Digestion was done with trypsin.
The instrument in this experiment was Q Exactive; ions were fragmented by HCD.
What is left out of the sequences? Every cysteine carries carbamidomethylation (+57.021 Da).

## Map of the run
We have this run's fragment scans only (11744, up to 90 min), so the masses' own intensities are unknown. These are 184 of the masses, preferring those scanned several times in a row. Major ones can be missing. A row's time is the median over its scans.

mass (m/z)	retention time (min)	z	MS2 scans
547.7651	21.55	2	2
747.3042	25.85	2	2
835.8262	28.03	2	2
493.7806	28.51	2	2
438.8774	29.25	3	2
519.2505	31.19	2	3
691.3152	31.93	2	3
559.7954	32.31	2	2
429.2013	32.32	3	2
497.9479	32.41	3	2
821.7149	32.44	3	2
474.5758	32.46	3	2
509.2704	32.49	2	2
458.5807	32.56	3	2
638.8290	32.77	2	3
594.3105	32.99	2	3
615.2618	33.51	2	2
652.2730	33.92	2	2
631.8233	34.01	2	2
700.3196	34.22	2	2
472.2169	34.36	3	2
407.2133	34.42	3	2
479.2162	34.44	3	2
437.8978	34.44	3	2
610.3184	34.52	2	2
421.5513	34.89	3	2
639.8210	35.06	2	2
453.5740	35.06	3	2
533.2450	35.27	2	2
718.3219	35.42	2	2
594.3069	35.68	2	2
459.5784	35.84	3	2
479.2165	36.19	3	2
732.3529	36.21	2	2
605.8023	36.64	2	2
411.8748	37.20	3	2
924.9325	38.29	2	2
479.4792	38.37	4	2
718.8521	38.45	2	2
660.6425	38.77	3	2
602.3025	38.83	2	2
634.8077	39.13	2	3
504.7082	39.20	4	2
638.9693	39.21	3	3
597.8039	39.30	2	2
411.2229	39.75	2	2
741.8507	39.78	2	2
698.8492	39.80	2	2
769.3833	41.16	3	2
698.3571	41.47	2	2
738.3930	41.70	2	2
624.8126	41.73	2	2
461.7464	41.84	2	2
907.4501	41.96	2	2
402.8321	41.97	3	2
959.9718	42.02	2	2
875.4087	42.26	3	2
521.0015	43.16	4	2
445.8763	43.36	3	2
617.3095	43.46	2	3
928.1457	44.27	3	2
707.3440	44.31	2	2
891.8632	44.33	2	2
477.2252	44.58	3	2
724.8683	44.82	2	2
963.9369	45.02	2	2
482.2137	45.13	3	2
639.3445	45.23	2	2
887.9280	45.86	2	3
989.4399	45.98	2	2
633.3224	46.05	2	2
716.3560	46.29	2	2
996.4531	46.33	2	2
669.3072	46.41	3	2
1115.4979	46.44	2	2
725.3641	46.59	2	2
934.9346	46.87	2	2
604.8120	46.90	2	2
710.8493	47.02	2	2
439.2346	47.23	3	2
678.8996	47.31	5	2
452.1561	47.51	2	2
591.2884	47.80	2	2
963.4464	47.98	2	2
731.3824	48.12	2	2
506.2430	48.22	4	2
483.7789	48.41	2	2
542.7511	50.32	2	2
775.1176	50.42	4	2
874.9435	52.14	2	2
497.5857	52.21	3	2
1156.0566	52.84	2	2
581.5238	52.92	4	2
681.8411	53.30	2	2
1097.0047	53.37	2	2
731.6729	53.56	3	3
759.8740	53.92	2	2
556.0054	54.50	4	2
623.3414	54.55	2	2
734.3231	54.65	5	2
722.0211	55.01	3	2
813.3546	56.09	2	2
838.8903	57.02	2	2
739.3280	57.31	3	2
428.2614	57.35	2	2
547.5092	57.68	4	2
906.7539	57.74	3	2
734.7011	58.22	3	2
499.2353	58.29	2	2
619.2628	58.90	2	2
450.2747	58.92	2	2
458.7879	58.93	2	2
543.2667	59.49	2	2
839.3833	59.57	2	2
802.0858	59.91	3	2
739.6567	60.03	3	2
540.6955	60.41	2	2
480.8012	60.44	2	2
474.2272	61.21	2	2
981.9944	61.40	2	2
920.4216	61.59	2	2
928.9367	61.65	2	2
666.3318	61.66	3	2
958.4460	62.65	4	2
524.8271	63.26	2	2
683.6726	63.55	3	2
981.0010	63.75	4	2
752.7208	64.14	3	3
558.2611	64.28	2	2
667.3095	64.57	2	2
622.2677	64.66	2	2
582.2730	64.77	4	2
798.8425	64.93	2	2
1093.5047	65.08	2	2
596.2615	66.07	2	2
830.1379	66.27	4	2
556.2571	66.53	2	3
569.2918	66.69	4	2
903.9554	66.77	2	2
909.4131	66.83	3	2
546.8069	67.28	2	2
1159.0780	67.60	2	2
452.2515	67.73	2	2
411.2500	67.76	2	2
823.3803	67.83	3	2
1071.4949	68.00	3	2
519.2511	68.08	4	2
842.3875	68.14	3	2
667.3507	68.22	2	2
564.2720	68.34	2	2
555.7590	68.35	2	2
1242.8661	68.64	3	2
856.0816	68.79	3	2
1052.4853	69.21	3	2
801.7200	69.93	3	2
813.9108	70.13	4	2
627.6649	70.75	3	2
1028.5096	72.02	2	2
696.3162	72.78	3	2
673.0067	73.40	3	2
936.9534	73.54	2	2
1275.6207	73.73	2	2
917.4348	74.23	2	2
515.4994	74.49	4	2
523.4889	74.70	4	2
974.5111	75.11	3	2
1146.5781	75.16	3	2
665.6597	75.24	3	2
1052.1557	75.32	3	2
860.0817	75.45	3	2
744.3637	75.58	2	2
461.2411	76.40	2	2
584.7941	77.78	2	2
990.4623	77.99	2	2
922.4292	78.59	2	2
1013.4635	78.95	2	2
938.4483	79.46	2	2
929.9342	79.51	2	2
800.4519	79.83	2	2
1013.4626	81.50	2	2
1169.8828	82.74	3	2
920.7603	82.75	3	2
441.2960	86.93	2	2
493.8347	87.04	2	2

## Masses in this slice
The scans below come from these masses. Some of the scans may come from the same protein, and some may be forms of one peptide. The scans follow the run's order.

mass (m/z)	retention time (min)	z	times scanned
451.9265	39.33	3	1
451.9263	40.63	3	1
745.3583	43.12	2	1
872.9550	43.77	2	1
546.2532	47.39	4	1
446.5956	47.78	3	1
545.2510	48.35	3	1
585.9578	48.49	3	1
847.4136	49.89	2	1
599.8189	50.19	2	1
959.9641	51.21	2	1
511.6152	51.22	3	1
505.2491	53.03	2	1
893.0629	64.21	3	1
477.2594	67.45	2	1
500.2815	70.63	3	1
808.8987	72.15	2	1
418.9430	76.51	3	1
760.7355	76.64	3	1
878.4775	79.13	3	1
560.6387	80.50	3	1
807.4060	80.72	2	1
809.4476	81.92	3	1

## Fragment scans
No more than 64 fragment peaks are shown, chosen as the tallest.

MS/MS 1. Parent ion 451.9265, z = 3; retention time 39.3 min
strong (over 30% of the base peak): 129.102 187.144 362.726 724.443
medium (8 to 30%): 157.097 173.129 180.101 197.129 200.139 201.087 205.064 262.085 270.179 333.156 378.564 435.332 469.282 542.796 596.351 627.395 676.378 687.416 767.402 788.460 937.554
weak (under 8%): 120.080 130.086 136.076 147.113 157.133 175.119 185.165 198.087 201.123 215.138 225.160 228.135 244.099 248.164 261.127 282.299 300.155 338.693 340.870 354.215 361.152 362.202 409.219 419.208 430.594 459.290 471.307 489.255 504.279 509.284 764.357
Fragment ions: [(147.113, "y1"), (471.307, "y4"), (627.395, "y6"), (724.443, "y7"), (362.726, "y7²⁺"), (937.554, "y10"), (469.282, "y10²⁺"), (542.796, "y11²⁺"), (362.202, "y11³⁺"), (157.097, "b2"), (270.179, "b3"), (130.086, "y1-NH3"), (200.139, "y2-H2O"), (201.123, "y2-NH3"), (354.215, "y7-NH3²⁺"), (129.102, "a2"), (430.594, "parent-CH4SO³⁺"), (197.129, "int VP"), (205.064, "int M[+15.9949]G"), (261.127, "int LM[+15.9949]"), (262.085, "int M[+15.9949]GG"), (361.152, "int M[+15.9949]GGV")]
Top candidate: GVLM[+15.9949]GGVPGVRPAK - 99%

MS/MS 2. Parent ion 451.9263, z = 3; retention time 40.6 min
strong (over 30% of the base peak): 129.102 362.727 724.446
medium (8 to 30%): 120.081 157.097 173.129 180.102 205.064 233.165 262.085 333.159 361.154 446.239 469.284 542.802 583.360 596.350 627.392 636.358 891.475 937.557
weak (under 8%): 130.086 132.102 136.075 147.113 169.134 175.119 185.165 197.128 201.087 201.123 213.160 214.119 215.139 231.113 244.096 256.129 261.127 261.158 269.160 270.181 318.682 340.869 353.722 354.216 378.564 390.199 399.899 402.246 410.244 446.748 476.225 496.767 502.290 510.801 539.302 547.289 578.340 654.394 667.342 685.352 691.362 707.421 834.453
The same precursor as scan 1. Shared peaks include that scan's b3, y1, y6, y7, y7²⁺, y10, y10²⁺ and y11²⁺.
Fragment ions: [(147.113, "y1"), (627.392, "y6"), (724.446, "y7"), (362.727, "y7²⁺"), (937.557, "y10"), (469.284, "y10²⁺"), (542.802, "y11²⁺"), (399.899, "y12³⁺"), (157.097, "b2"), (270.181, "b3"), (130.086, "y1-NH3"), (201.123, "y2-NH3"), (707.421, "y7-NH3"), (354.216, "y7-NH3²⁺"), (510.801, "y11-CH4SO²⁺"), (129.102, "a2"), (169.134, "int VP-CO"), (185.165, "int VL-CO"), (197.128, "int VP"), (205.064, "int M[+15.9949]G"), (213.160, "int VL"), (214.119, "int GGV"), (261.127, "int LM[+15.9949]"), (262.085, "int M[+15.9949]GG"), (361.154, "int M[+15.9949]GGV"), (578.340, "int PGVRPA")]
Top candidate: GVLM[+15.9949]GGVPGVRPAK - 90%

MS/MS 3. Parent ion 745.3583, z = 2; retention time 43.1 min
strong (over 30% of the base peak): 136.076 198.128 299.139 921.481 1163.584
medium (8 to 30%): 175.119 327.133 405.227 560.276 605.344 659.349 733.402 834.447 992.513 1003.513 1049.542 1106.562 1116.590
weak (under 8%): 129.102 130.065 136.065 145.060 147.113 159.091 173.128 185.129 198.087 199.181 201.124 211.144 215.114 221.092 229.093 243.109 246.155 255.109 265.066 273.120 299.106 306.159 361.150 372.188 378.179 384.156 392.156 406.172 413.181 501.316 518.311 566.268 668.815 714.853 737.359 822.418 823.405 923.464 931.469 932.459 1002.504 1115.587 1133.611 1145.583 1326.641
Fragment ions: [(175.119, "y1"), (306.159, "y2"), (405.227, "y3"), (518.311, "y4"), (605.344, "y5"), (733.402, "y6"), (834.447, "y7"), (921.481, "y8"), (992.513, "y9"), (1049.542, "y10"), (1106.562, "y11"), (1163.584, "y12"), (1326.641, "y13"), (327.133, "b2"), (384.156, "b3"), (299.139, "a2"), (173.128, "int SI-CO"), (201.124, "int SI"), (221.092, "int YG"), (243.109, "int GGGA"), (273.120, "int GGAS"), (136.076, "imm. Y")]
Top candidate: YYGGGASTQSIVMR - 99%

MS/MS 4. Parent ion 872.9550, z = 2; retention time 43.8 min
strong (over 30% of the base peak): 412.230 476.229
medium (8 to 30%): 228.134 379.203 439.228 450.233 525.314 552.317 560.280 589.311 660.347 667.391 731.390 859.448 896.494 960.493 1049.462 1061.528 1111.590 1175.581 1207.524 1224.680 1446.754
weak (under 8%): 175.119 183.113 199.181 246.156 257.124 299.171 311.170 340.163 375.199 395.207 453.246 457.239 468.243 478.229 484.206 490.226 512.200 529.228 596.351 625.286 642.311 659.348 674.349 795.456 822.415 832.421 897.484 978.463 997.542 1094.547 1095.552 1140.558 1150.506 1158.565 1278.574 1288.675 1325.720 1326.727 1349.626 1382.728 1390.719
Fragment ions: [(175.119, "y1"), (476.229, "y4"), (589.311, "y5"), (660.347, "y6"), (731.390, "y7"), (859.448, "y8"), (960.493, "y9"), (1061.528, "y10"), (1175.581, "y11"), (1288.675, "y12"), (1446.754, "y14"), (228.134, "b3"), (299.171, "b4"), (457.239, "b6"), (412.230, "y4-CH4SO"), (525.314, "y5-CH4SO"), (596.351, "y6-CH4SO"), (667.391, "y7-CH4SO"), (896.494, "y9-CH4SO"), (997.542, "y10-CH4SO"), (1111.590, "y11-CH4SO"), (1158.565, "y11-NH3"), (1325.720, "y13-CH4SO"), (439.228, "b6-H2O"), (552.317, "b7-H2O"), (1326.727, "y13-CH4SO iso1")]
Top candidate: GAVAGTLNTTQAALPGM[+15.9949]R - 98%

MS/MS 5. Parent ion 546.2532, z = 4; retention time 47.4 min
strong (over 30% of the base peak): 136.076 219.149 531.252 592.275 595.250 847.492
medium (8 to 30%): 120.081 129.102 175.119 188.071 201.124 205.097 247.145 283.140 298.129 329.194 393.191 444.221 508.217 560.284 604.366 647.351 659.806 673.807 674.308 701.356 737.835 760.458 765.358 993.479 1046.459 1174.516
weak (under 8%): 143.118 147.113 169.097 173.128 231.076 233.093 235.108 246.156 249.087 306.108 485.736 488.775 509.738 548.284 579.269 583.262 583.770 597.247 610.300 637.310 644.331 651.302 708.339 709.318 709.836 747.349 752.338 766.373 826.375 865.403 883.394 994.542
Fragment ions: [(175.119, "y1"), (246.156, "y2"), (393.191, "y3"), (508.217, "y4"), (595.250, "y5"), (298.129, "y5²⁺"), (708.339, "y6"), (765.358, "y7"), (592.275, "b11²⁺"), (673.807, "b12²⁺"), (709.318, "b13²⁺"), (737.835, "b14²⁺"), (329.194, "y3-CH4SO"), (444.221, "y4-CH4SO"), (531.252, "y5-CH4SO"), (701.356, "y7-CH4SO"), (747.349, "y7-H2O"), (283.140, "b3-H2O"), (247.145, "b5-H2O²⁺"), (583.262, "b11-H2O²⁺"), (610.300, "int PLFHD"), (120.081, "imm. F"), (136.076, "imm. Y"), (674.308, "b12²⁺ iso1")]
Top candidate: DGKPLFHDESGYAGLSDM[+15.9949]AR - 90%

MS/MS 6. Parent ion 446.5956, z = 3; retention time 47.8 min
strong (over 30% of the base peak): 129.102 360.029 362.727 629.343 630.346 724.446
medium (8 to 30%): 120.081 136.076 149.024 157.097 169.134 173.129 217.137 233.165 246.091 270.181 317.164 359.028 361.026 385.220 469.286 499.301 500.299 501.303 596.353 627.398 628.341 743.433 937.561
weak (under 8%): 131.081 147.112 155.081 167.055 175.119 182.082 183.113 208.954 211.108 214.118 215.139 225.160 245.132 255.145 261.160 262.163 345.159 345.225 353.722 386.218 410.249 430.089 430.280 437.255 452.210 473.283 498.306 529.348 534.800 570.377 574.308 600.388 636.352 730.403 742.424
Compared with scan 2, the neutral mass is about 15.99 Da lighter. Shared peaks include that scan's b2, b3, y1, y6, y7, y7²⁺, y10 and y10²⁺. Shifted by that mass, divided by the ion's charge: scan 2's y11²⁺ to 534.800.
Fragment ions: [(147.112, "y1"), (570.377, "y5"), (627.398, "y6"), (724.446, "y7"), (362.727, "y7²⁺"), (937.561, "y10"), (469.286, "y10²⁺"), (534.800, "y11²⁺"), (157.097, "b2"), (270.181, "b3"), (129.102, "a2"), (214.118, "int GGV"), (246.091, "int MGG"), (345.159, "int MGGV"), (410.249, "int PGVR")]
Top candidate: GVLMGGVPGVRPAK - 99%

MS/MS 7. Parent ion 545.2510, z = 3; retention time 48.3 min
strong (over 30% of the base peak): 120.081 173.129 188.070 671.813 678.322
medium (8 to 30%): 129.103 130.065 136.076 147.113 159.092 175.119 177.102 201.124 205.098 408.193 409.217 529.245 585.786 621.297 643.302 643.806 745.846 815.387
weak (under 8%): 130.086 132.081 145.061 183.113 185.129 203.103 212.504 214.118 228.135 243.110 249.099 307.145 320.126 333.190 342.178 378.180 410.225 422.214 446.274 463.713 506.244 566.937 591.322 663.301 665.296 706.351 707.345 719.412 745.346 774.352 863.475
Fragment ions: [(175.119, "y1"), (409.217, "y3"), (621.297, "y5"), (678.322, "y6"), (815.387, "y7"), (408.193, "y7²⁺"), (529.245, "y9²⁺"), (585.786, "y10²⁺"), (643.302, "y11²⁺"), (671.813, "y12²⁺"), (745.346, "y13²⁺"), (145.061, "b2"), (506.244, "y4-H2O"), (463.713, "y8-NH3²⁺"), (663.301, "y12-NH3²⁺"), (177.102, "int GF-CO"), (205.098, "int GF"), (228.135, "int LN"), (243.110, "int NQ"), (320.126, "int FGD"), (120.081, "imm. F"), (643.806, "y11²⁺ iso1"), (745.846, "y13²⁺ iso1")]
Top candidate: SGFGDLNQHGPDSFR - 99%

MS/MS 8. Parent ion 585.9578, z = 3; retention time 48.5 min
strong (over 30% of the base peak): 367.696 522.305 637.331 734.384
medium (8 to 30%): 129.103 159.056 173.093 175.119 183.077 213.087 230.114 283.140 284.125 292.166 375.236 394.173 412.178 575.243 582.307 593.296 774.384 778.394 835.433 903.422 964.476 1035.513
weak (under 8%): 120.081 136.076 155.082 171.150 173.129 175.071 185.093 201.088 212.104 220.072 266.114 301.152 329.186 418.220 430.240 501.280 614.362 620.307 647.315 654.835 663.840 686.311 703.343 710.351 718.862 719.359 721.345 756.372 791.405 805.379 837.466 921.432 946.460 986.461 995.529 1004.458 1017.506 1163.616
Fragment ions: [(175.119, "y1"), (375.236, "y3"), (522.305, "y4"), (637.331, "y5"), (734.384, "y6"), (367.696, "y6²⁺"), (835.433, "y7"), (418.220, "y7²⁺"), (964.476, "y8"), (1035.513, "y9"), (1163.616, "y10"), (582.307, "y10²⁺"), (663.840, "y11²⁺"), (778.394, "y13²⁺"), (201.088, "b2"), (921.432, "b8"), (620.307, "y5-NH3"), (946.460, "y8-H2O"), (1017.506, "y9-H2O"), (654.835, "y11-H2O²⁺"), (718.862, "y12-H2O²⁺"), (719.359, "y12-NH3²⁺"), (183.077, "b2-H2O"), (284.125, "b3-H2O"), (575.243, "b5-H2O"), (703.343, "b6-H2O"), (774.384, "b7-H2O"), (903.422, "b8-H2O"), (173.093, "a2"), (185.093, "int PD-CO"), (212.104, "int TQ-H2O"), (213.087, "int PD"), (230.114, "int TQ"), (283.140, "int ATQ-H2O"), (292.166, "int YK"), (301.152, "int ATQ"), (329.186, "int KAE"), (120.081, "imm. F"), (136.076, "imm. Y")]
Top candidate: EATQYKAETPDFSIR - 99%

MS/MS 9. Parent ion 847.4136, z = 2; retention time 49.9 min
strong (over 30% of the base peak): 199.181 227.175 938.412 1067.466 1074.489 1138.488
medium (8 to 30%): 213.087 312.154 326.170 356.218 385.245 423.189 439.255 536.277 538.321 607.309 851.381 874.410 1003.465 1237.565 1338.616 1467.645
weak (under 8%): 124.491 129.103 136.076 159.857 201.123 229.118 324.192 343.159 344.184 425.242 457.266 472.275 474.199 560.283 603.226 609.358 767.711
Fragment ions: [(423.189, "y3"), (536.277, "y4"), (607.309, "y5"), (851.381, "y7"), (938.412, "y8"), (1067.466, "y9"), (1138.488, "y10"), (1237.565, "y11"), (1338.616, "y12"), (1467.645, "y13"), (227.175, "b2"), (356.218, "b3"), (457.266, "b4"), (129.103, "y1-H2O"), (472.275, "y4-CH4SO"), (874.410, "y8-CH4SO"), (1074.489, "y10-CH4SO"), (439.255, "b4-H2O"), (538.321, "b5-H2O"), (609.358, "b6-H2O"), (199.181, "a2"), (201.123, "int TV"), (326.170, "int LET-H2O"), (344.184, "int LET")]
Top candidate: LLETVAESDEALM[+15.9949]EK - 99%

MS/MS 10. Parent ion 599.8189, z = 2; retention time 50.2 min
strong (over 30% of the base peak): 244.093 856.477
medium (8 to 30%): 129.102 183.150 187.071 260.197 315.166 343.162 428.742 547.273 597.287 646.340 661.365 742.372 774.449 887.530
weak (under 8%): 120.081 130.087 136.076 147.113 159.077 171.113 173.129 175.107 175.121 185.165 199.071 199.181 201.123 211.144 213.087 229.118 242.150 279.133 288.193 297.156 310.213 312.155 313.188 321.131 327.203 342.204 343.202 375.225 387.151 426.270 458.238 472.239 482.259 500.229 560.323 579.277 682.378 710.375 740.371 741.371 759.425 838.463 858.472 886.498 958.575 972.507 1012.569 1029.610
Fragment ions: [(147.113, "y1"), (260.197, "y2"), (375.225, "y3"), (547.273, "y5"), (646.340, "y6"), (759.425, "y7"), (856.477, "y8"), (428.742, "y8²⁺"), (1012.569, "y10"), (187.071, "b2"), (244.093, "b3"), (343.162, "b4"), (129.102, "y1-H2O"), (130.087, "y1-NH3"), (472.239, "y4-H2O"), (838.463, "y8-H2O"), (159.077, "a2"), (315.166, "a4"), (183.150, "int PI-CO"), (201.123, "int DI-CO"), (211.144, "int PI"), (229.118, "int DI"), (310.213, "int VPI"), (387.151, "int VGDD"), (482.259, "int PIVGD"), (597.287, "int PIVGDD")]
Top candidate: DAGVPIVGDDIK - 99%

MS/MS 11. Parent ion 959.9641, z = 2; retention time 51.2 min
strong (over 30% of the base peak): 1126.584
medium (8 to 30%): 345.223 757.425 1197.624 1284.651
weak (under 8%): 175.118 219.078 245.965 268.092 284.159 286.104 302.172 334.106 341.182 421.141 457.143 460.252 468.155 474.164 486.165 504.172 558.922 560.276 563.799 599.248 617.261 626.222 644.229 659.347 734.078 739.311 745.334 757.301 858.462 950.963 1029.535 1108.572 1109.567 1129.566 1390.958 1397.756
Fragment ions: [(175.118, "y1"), (345.223, "y3"), (460.252, "y4"), (757.425, "y7"), (858.462, "y8"), (1029.535, "y10"), (1126.584, "y11"), (563.799, "y11²⁺"), (1197.624, "y12"), (1284.651, "y13"), (1397.756, "y14"), (219.078, "b2"), (334.106, "b3"), (421.141, "b4"), (1108.572, "y11-H2O"), (1109.567, "y11-NH3"), (504.172, "b5-H2O"), (617.261, "b6-H2O"), (950.963, "parent-H2O²⁺"), (284.159, "int STL-H2O"), (302.172, "int STL")]
Top candidate: SMDSTLSAPGNTPSLDAVR - 99%

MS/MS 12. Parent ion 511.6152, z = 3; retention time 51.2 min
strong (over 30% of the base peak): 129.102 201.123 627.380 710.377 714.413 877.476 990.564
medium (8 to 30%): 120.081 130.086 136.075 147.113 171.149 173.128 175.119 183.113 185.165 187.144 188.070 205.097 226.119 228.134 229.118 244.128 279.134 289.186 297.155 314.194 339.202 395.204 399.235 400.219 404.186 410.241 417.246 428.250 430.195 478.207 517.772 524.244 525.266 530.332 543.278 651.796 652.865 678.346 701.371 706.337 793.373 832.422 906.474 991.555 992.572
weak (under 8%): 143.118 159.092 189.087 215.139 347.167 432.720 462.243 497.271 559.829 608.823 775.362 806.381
Fragment ions: [(147.113, "y1"), (289.186, "y3"), (417.246, "y4"), (530.332, "y5"), (627.380, "y6"), (314.194, "y6²⁺"), (714.413, "y7"), (877.476, "y8"), (990.564, "y9"), (559.829, "y10²⁺"), (652.865, "y12²⁺"), (710.377, "y13²⁺"), (229.118, "b2"), (543.278, "b5"), (129.102, "y1-H2O"), (130.086, "y1-NH3"), (399.235, "y4-H2O"), (400.219, "y4-NH3"), (608.823, "y11-NH3²⁺"), (701.371, "y13-H2O²⁺"), (525.266, "b5-H2O"), (201.123, "a2"), (244.128, "int DK"), (339.202, "int PLQ"), (410.241, "int PLQA"), (428.250, "int ADKL"), (430.195, "int DADK"), (136.075, "imm. Y")]
Top candidate: IDADKLYSPLQAAK - 99%

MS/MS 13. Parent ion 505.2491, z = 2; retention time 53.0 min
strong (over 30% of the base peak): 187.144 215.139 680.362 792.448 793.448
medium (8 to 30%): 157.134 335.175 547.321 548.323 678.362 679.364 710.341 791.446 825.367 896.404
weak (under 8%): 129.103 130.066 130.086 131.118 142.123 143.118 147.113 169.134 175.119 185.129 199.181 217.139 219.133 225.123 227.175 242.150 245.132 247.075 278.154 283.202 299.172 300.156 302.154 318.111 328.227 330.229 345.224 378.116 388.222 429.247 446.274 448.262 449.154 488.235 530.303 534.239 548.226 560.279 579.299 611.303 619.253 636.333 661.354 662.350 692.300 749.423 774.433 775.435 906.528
Fragment ions: [(147.113, "y1"), (278.154, "y2"), (335.175, "y3"), (448.262, "y4"), (579.299, "y5"), (710.341, "y6"), (825.367, "y7"), (896.404, "y8"), (185.129, "b2"), (300.156, "b3"), (129.103, "y1-H2O"), (130.086, "y1-NH3"), (157.134, "a2")]
Top candidate: IADMMIGMK - 99%

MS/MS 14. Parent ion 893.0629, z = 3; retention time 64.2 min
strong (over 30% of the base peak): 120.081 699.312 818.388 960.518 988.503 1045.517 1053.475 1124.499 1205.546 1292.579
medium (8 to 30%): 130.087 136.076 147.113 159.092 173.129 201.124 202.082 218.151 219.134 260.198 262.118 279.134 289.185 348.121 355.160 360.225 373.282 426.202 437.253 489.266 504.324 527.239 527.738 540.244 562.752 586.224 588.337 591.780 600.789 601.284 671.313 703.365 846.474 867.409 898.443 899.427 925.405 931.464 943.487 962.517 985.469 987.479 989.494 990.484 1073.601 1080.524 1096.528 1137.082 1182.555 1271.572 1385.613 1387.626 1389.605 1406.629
Fragment ions: [(147.113, "y1"), (218.151, "y2"), (289.185, "y3"), (360.225, "y4"), (489.266, "y5"), (588.337, "y6"), (703.365, "y7"), (818.388, "y8"), (931.464, "y9"), (988.503, "y10"), (1045.517, "y11"), (1205.546, "y12"), (1292.579, "y13"), (1406.629, "y14"), (586.224, "b5"), (699.312, "b6"), (925.405, "b8"), (1053.475, "b9"), (527.239, "b9²⁺"), (1124.499, "b10"), (562.752, "b10²⁺"), (1271.572, "b11"), (1385.613, "b12"), (130.087, "y1-NH3"), (201.124, "y2-NH3"), (1389.605, "y14-NH3"), (671.313, "a6"), (202.082, "int NS"), (262.118, "int FN"), (355.160, "int PEQ"), (426.202, "int PEQA"), (120.081, "imm. F"), (527.738, "b9²⁺ iso1")]
Top candidate: GEFDHLPEQAFNSCGGLDDVEAAAK - 99%

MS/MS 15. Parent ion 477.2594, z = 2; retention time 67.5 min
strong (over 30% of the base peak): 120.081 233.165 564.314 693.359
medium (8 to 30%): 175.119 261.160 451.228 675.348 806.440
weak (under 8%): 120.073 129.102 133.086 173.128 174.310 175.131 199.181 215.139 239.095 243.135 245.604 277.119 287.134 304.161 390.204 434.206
Fragment ions: [(175.119, "y1"), (304.161, "y2"), (451.228, "y3"), (564.314, "y4"), (693.359, "y5"), (806.440, "y6"), (261.160, "b2"), (390.204, "b3"), (287.134, "y2-NH3"), (434.206, "y3-NH3"), (675.348, "y5-H2O"), (233.165, "a2"), (215.139, "int LE-CO"), (243.135, "int LE"), (277.119, "int FE"), (120.081, "imm. F")]
Top candidate: FLELFER - 99%

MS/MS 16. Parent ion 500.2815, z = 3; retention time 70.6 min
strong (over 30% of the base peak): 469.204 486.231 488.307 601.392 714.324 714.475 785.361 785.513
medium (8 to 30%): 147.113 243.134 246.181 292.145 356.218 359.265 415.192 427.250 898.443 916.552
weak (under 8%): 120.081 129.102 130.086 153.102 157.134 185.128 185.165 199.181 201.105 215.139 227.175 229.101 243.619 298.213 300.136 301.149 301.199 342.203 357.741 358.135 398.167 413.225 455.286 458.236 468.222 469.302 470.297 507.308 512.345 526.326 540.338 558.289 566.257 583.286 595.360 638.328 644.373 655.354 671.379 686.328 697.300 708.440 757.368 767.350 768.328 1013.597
Fragment ions: [(147.113, "y1"), (246.181, "y2"), (359.265, "y3"), (488.307, "y4"), (601.392, "y5"), (301.199, "y5²⁺"), (714.475, "y6"), (357.741, "y6²⁺"), (785.513, "y7"), (916.552, "y8"), (1013.597, "y9"), (507.308, "y9²⁺"), (301.149, "b3"), (415.192, "b4"), (486.231, "b5"), (243.619, "b5²⁺"), (583.286, "b6"), (292.145, "b6²⁺"), (714.324, "b7"), (785.361, "b8"), (898.443, "b9"), (129.102, "y1-H2O"), (130.086, "y1-NH3"), (470.297, "y4-H2O"), (398.167, "b4-NH3"), (468.222, "b5-H2O"), (469.204, "b5-NH3"), (566.257, "b6-NH3"), (697.300, "b7-NH3"), (767.350, "b8-H2O"), (768.328, "b8-NH3"), (458.236, "a5"), (686.328, "a7"), (757.368, "a8"), (157.134, "int AI-CO"), (185.128, "int AI"), (199.181, "int II-CO"), (201.105, "int PM-CO"), (215.139, "int IE-CO"), (227.175, "int II"), (229.101, "int PM"), (243.134, "int IE"), (298.213, "int AII"), (300.136, "int APM"), (342.203, "int ELV"), (356.218, "int IIE"), (358.135, "int GDNA"), (455.286, "int IELV"), (469.302, "int IIEL")]
Top candidate: KGDNAPMAIIELVK - 99%

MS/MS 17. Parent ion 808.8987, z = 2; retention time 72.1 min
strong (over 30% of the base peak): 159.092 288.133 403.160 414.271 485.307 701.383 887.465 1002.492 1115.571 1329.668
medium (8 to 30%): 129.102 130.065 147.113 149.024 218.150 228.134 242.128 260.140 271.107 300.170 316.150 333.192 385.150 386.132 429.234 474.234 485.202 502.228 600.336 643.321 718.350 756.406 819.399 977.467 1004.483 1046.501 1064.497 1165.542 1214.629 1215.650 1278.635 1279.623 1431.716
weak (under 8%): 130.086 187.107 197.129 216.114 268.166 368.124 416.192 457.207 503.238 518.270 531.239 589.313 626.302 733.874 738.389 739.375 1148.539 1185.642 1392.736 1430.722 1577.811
Fragment ions: [(147.113, "y1"), (218.150, "y2"), (414.271, "y4"), (485.307, "y5"), (600.336, "y6"), (701.383, "y7"), (887.465, "y8"), (1002.492, "y9"), (1115.571, "y10"), (1214.629, "y11"), (1329.668, "y12"), (1430.722, "y13"), (288.133, "b2"), (403.160, "b3"), (502.228, "b4"), (129.102, "y1-H2O"), (130.086, "y1-NH3"), (385.150, "b3-H2O"), (260.140, "a2"), (474.234, "a4"), (197.129, "int PV"), (268.166, "int APV"), (316.150, "int TDV"), (429.234, "int TDVL"), (159.092, "imm. W")]
Top candidate: WTDVLDWTDAPVAK - 99%

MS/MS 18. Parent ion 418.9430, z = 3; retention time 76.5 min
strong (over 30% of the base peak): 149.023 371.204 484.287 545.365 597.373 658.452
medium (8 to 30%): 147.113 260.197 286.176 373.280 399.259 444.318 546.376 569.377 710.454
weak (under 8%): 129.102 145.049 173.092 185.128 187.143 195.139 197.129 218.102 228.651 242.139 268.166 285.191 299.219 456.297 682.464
Fragment ions: [(147.113, "y1"), (260.197, "y2"), (373.280, "y3"), (187.143, "y3²⁺"), (444.318, "y4"), (545.365, "y5"), (658.452, "y6"), (371.204, "b3"), (484.287, "b4"), (597.373, "b5"), (710.454, "b6"), (129.102, "y1-H2O"), (569.377, "y10-H2O²⁺"), (682.464, "a6"), (173.092, "int TA"), (185.128, "int AL"), (268.166, "int LTA-H2O"), (286.176, "int LTA"), (399.259, "int LLTA")]
Top candidate: VRDILLTALLK - 99%

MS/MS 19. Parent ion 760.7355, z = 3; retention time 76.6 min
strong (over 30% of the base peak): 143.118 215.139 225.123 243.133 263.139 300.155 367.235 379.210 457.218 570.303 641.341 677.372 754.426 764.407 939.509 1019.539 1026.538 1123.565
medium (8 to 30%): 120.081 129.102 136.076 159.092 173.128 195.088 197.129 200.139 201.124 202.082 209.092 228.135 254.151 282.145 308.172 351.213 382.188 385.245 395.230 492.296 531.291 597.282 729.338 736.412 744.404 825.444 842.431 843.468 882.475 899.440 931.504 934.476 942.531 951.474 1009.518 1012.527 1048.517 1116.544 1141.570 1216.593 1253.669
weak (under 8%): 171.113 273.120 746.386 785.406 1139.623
Fragment ions: [(263.139, "y2"), (457.218, "y4"), (570.303, "y5"), (641.341, "y6"), (754.426, "y7"), (882.475, "y9"), (939.509, "y10"), (1026.538, "y11"), (1139.623, "y12"), (1253.669, "y13"), (934.476, "y18²⁺"), (1019.539, "y20²⁺"), (243.133, "b2"), (300.155, "b3"), (1141.570, "b10"), (1009.518, "b20²⁺"), (382.188, "y3-H2O"), (225.123, "b2-H2O"), (282.145, "b3-H2O"), (395.230, "b4-H2O"), (1123.565, "b10-H2O"), (215.139, "a2"), (143.118, "int LG-CO"), (171.113, "int LG"), (173.128, "int IS-CO"), (195.088, "int GH"), (200.139, "int LN-CO"), (201.124, "int IS"), (202.082, "int SGG"), (228.135, "int LN"), (273.120, "int SGGA"), (308.172, "int LGH"), (379.210, "int ALGH"), (120.081, "imm. F")]
Top candidate: ELGIEEDKLNISGGAIALGHPF - 99%

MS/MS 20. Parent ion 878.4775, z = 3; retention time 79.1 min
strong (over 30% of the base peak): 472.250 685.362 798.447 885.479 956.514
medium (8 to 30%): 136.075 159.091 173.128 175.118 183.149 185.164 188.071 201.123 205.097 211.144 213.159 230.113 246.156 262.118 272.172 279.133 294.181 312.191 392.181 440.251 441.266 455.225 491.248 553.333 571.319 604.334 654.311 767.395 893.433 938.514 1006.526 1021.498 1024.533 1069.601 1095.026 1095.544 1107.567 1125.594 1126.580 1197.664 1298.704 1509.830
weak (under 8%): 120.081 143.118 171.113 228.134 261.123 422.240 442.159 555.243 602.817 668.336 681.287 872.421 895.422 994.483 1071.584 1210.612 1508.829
Fragment ions: [(175.118, "y1"), (246.156, "y2"), (472.250, "y4"), (571.319, "y5"), (685.362, "y6"), (798.447, "y7"), (885.479, "y8"), (956.514, "y9"), (1069.601, "y10"), (1197.664, "y11"), (1298.704, "y12"), (1508.829, "y14"), (213.159, "b2"), (441.266, "b4"), (604.334, "b5"), (767.395, "b6"), (1024.533, "b9"), (455.225, "y4-NH3"), (668.336, "y6-NH3"), (893.433, "b8-H2O"), (1006.526, "b9-H2O"), (1107.567, "b10-H2O"), (185.164, "a2"), (173.128, "int SI-CO"), (183.149, "int PI-CO"), (201.123, "int SI"), (211.144, "int PI"), (228.134, "int IN"), (230.113, "int TQ"), (294.181, "int ITP-H2O"), (312.191, "int ITP"), (392.181, "int IDY"), (440.251, "int PITQ"), (442.159, "int DYY"), (491.248, "int VIDY"), (553.333, "int PITQL"), (555.243, "int IDYY"), (136.075, "imm. Y"), (1509.830, "y14 iso1")]
Top candidate: IVIDYYGSITPITQLASINVPEAR - 99%

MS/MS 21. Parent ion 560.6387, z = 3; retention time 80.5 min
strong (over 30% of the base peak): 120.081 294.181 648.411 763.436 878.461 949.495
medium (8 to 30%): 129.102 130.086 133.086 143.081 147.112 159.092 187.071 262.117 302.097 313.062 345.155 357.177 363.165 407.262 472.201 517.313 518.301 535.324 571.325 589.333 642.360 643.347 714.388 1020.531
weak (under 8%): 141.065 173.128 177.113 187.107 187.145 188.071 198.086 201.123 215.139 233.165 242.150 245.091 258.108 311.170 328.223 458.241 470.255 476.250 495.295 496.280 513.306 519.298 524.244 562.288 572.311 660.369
Fragment ions: [(147.112, "y1"), (294.181, "y2"), (407.262, "y3"), (535.324, "y4"), (648.411, "y5"), (763.436, "y6"), (878.461, "y7"), (949.495, "y8"), (1020.531, "y9"), (262.117, "b2"), (363.165, "b3"), (476.250, "b4"), (589.333, "b5"), (660.369, "b6"), (129.102, "y1-H2O"), (130.086, "y1-NH3"), (517.313, "y4-H2O"), (518.301, "y4-NH3"), (245.091, "b2-NH3"), (345.155, "b3-H2O"), (458.241, "b4-H2O"), (571.325, "b5-H2O"), (572.311, "b5-NH3"), (642.360, "b6-H2O"), (643.347, "b6-NH3"), (714.388, "b7-NH3"), (143.081, "int AA"), (187.071, "int AD"), (187.145, "int TL-CO"), (215.139, "int TL"), (242.150, "int LQ"), (258.108, "int AAD"), (302.097, "int ADD"), (328.223, "int TLL"), (357.177, "int DLQ"), (472.201, "int DDLQ"), (120.081, "imm. F")]
Top candidate: FNTLLAAADDLQLFK - 99%

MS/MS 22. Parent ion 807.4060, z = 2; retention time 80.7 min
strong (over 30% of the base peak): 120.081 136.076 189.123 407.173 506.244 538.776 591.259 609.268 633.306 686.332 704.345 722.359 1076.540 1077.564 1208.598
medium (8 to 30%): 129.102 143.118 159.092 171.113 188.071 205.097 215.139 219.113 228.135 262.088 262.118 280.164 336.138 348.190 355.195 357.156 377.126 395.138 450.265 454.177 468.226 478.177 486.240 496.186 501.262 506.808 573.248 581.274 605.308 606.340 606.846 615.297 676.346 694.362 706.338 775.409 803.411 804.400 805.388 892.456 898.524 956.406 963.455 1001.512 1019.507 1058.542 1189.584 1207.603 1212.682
Fragment ions: [(189.123, "y2"), (694.362, "y7"), (892.456, "y9"), (215.139, "b2"), (609.268, "b5"), (722.359, "b6"), (1019.507, "b9"), (1076.540, "b10"), (1207.603, "b11"), (171.113, "y2-H2O"), (357.156, "b3-H2O"), (591.259, "b5-H2O"), (704.345, "b6-H2O"), (1001.512, "b9-H2O"), (1058.542, "b10-H2O"), (1189.584, "b11-H2O"), (581.274, "a5"), (219.113, "int FA"), (262.088, "int TC"), (336.138, "int GMF"), (348.190, "int SFL"), (355.195, "int PTVG"), (377.126, "int CSF-H2O"), (395.138, "int CSF"), (407.173, "int GMFA"), (486.240, "int PTVGM"), (496.186, "int TCSF"), (633.306, "int PTVGMF"), (120.081, "imm. F"), (1208.598, "b11 iso1")]
Top candidate: ITCSFLPTVGMFAVA - 98%

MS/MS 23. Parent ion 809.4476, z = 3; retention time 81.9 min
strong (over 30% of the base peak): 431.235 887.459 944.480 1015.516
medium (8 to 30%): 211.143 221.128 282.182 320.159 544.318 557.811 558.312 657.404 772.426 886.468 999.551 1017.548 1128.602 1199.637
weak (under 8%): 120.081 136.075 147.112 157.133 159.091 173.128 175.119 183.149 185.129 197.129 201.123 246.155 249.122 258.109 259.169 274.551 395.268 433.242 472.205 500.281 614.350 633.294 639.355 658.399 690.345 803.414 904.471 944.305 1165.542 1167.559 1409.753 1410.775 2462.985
Fragment ions: [(175.119, "y1"), (246.155, "y2"), (431.235, "y4"), (544.318, "y5"), (657.404, "y6"), (772.426, "y7"), (887.459, "y8"), (944.480, "y9"), (1015.516, "y10"), (1128.602, "y11"), (1199.637, "y12"), (1409.753, "y14"), (249.122, "b2"), (320.159, "b3"), (433.242, "b4"), (690.345, "b6"), (803.414, "b7"), (904.471, "b8"), (1017.548, "b9"), (886.468, "b8-H2O"), (999.551, "b9-H2O"), (221.128, "a2"), (157.133, "int AI-CO"), (183.149, "int LP-CO"), (185.129, "int AI"), (211.143, "int LP"), (258.109, "int QE"), (282.182, "int PLA"), (120.081, "imm. F")]
Top candidate: TFAIQELTLPLALAGDDLIGQAR - 99%

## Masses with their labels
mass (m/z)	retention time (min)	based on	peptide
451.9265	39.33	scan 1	GVLM[+15.9949]GGVPGVRPAK
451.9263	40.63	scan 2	GVLM[+15.9949]GGVPGVRPAK
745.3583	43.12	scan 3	YYGGGASTQSIVMR
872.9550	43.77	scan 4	GAVAGTLNTTQAALPGM[+15.9949]R
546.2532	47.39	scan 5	DGKPLFHDESGYAGLSDM[+15.9949]AR
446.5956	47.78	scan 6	GVLMGGVPGVRPAK
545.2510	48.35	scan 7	SGFGDLNQHGPDSFR
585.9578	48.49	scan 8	EATQYKAETPDFSIR
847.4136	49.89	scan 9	LLETVAESDEALM[+15.9949]EK
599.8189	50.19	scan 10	DAGVPIVGDDIK
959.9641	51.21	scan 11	SMDSTLSAPGNTPSLDAVR
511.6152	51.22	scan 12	IDADKLYSPLQAAK
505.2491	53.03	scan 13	IADMMIGMK
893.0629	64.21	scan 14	GEFDHLPEQAFNSCGGLDDVEAAAK
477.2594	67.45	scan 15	FLELFER
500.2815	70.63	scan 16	KGDNAPMAIIELVK
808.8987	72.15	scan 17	WTDVLDWTDAPVAK
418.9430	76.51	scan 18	VRDILLTALLK
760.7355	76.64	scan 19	ELGIEEDKLNISGGAIALGHPF
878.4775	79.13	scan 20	IVIDYYGSITPITQLASINVPEAR
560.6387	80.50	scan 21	FNTLLAAADDLQLFK
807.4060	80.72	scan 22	ITCSFLPTVGMFAVA
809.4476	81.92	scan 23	TFAIQELTLPLALAGDDLIGQAR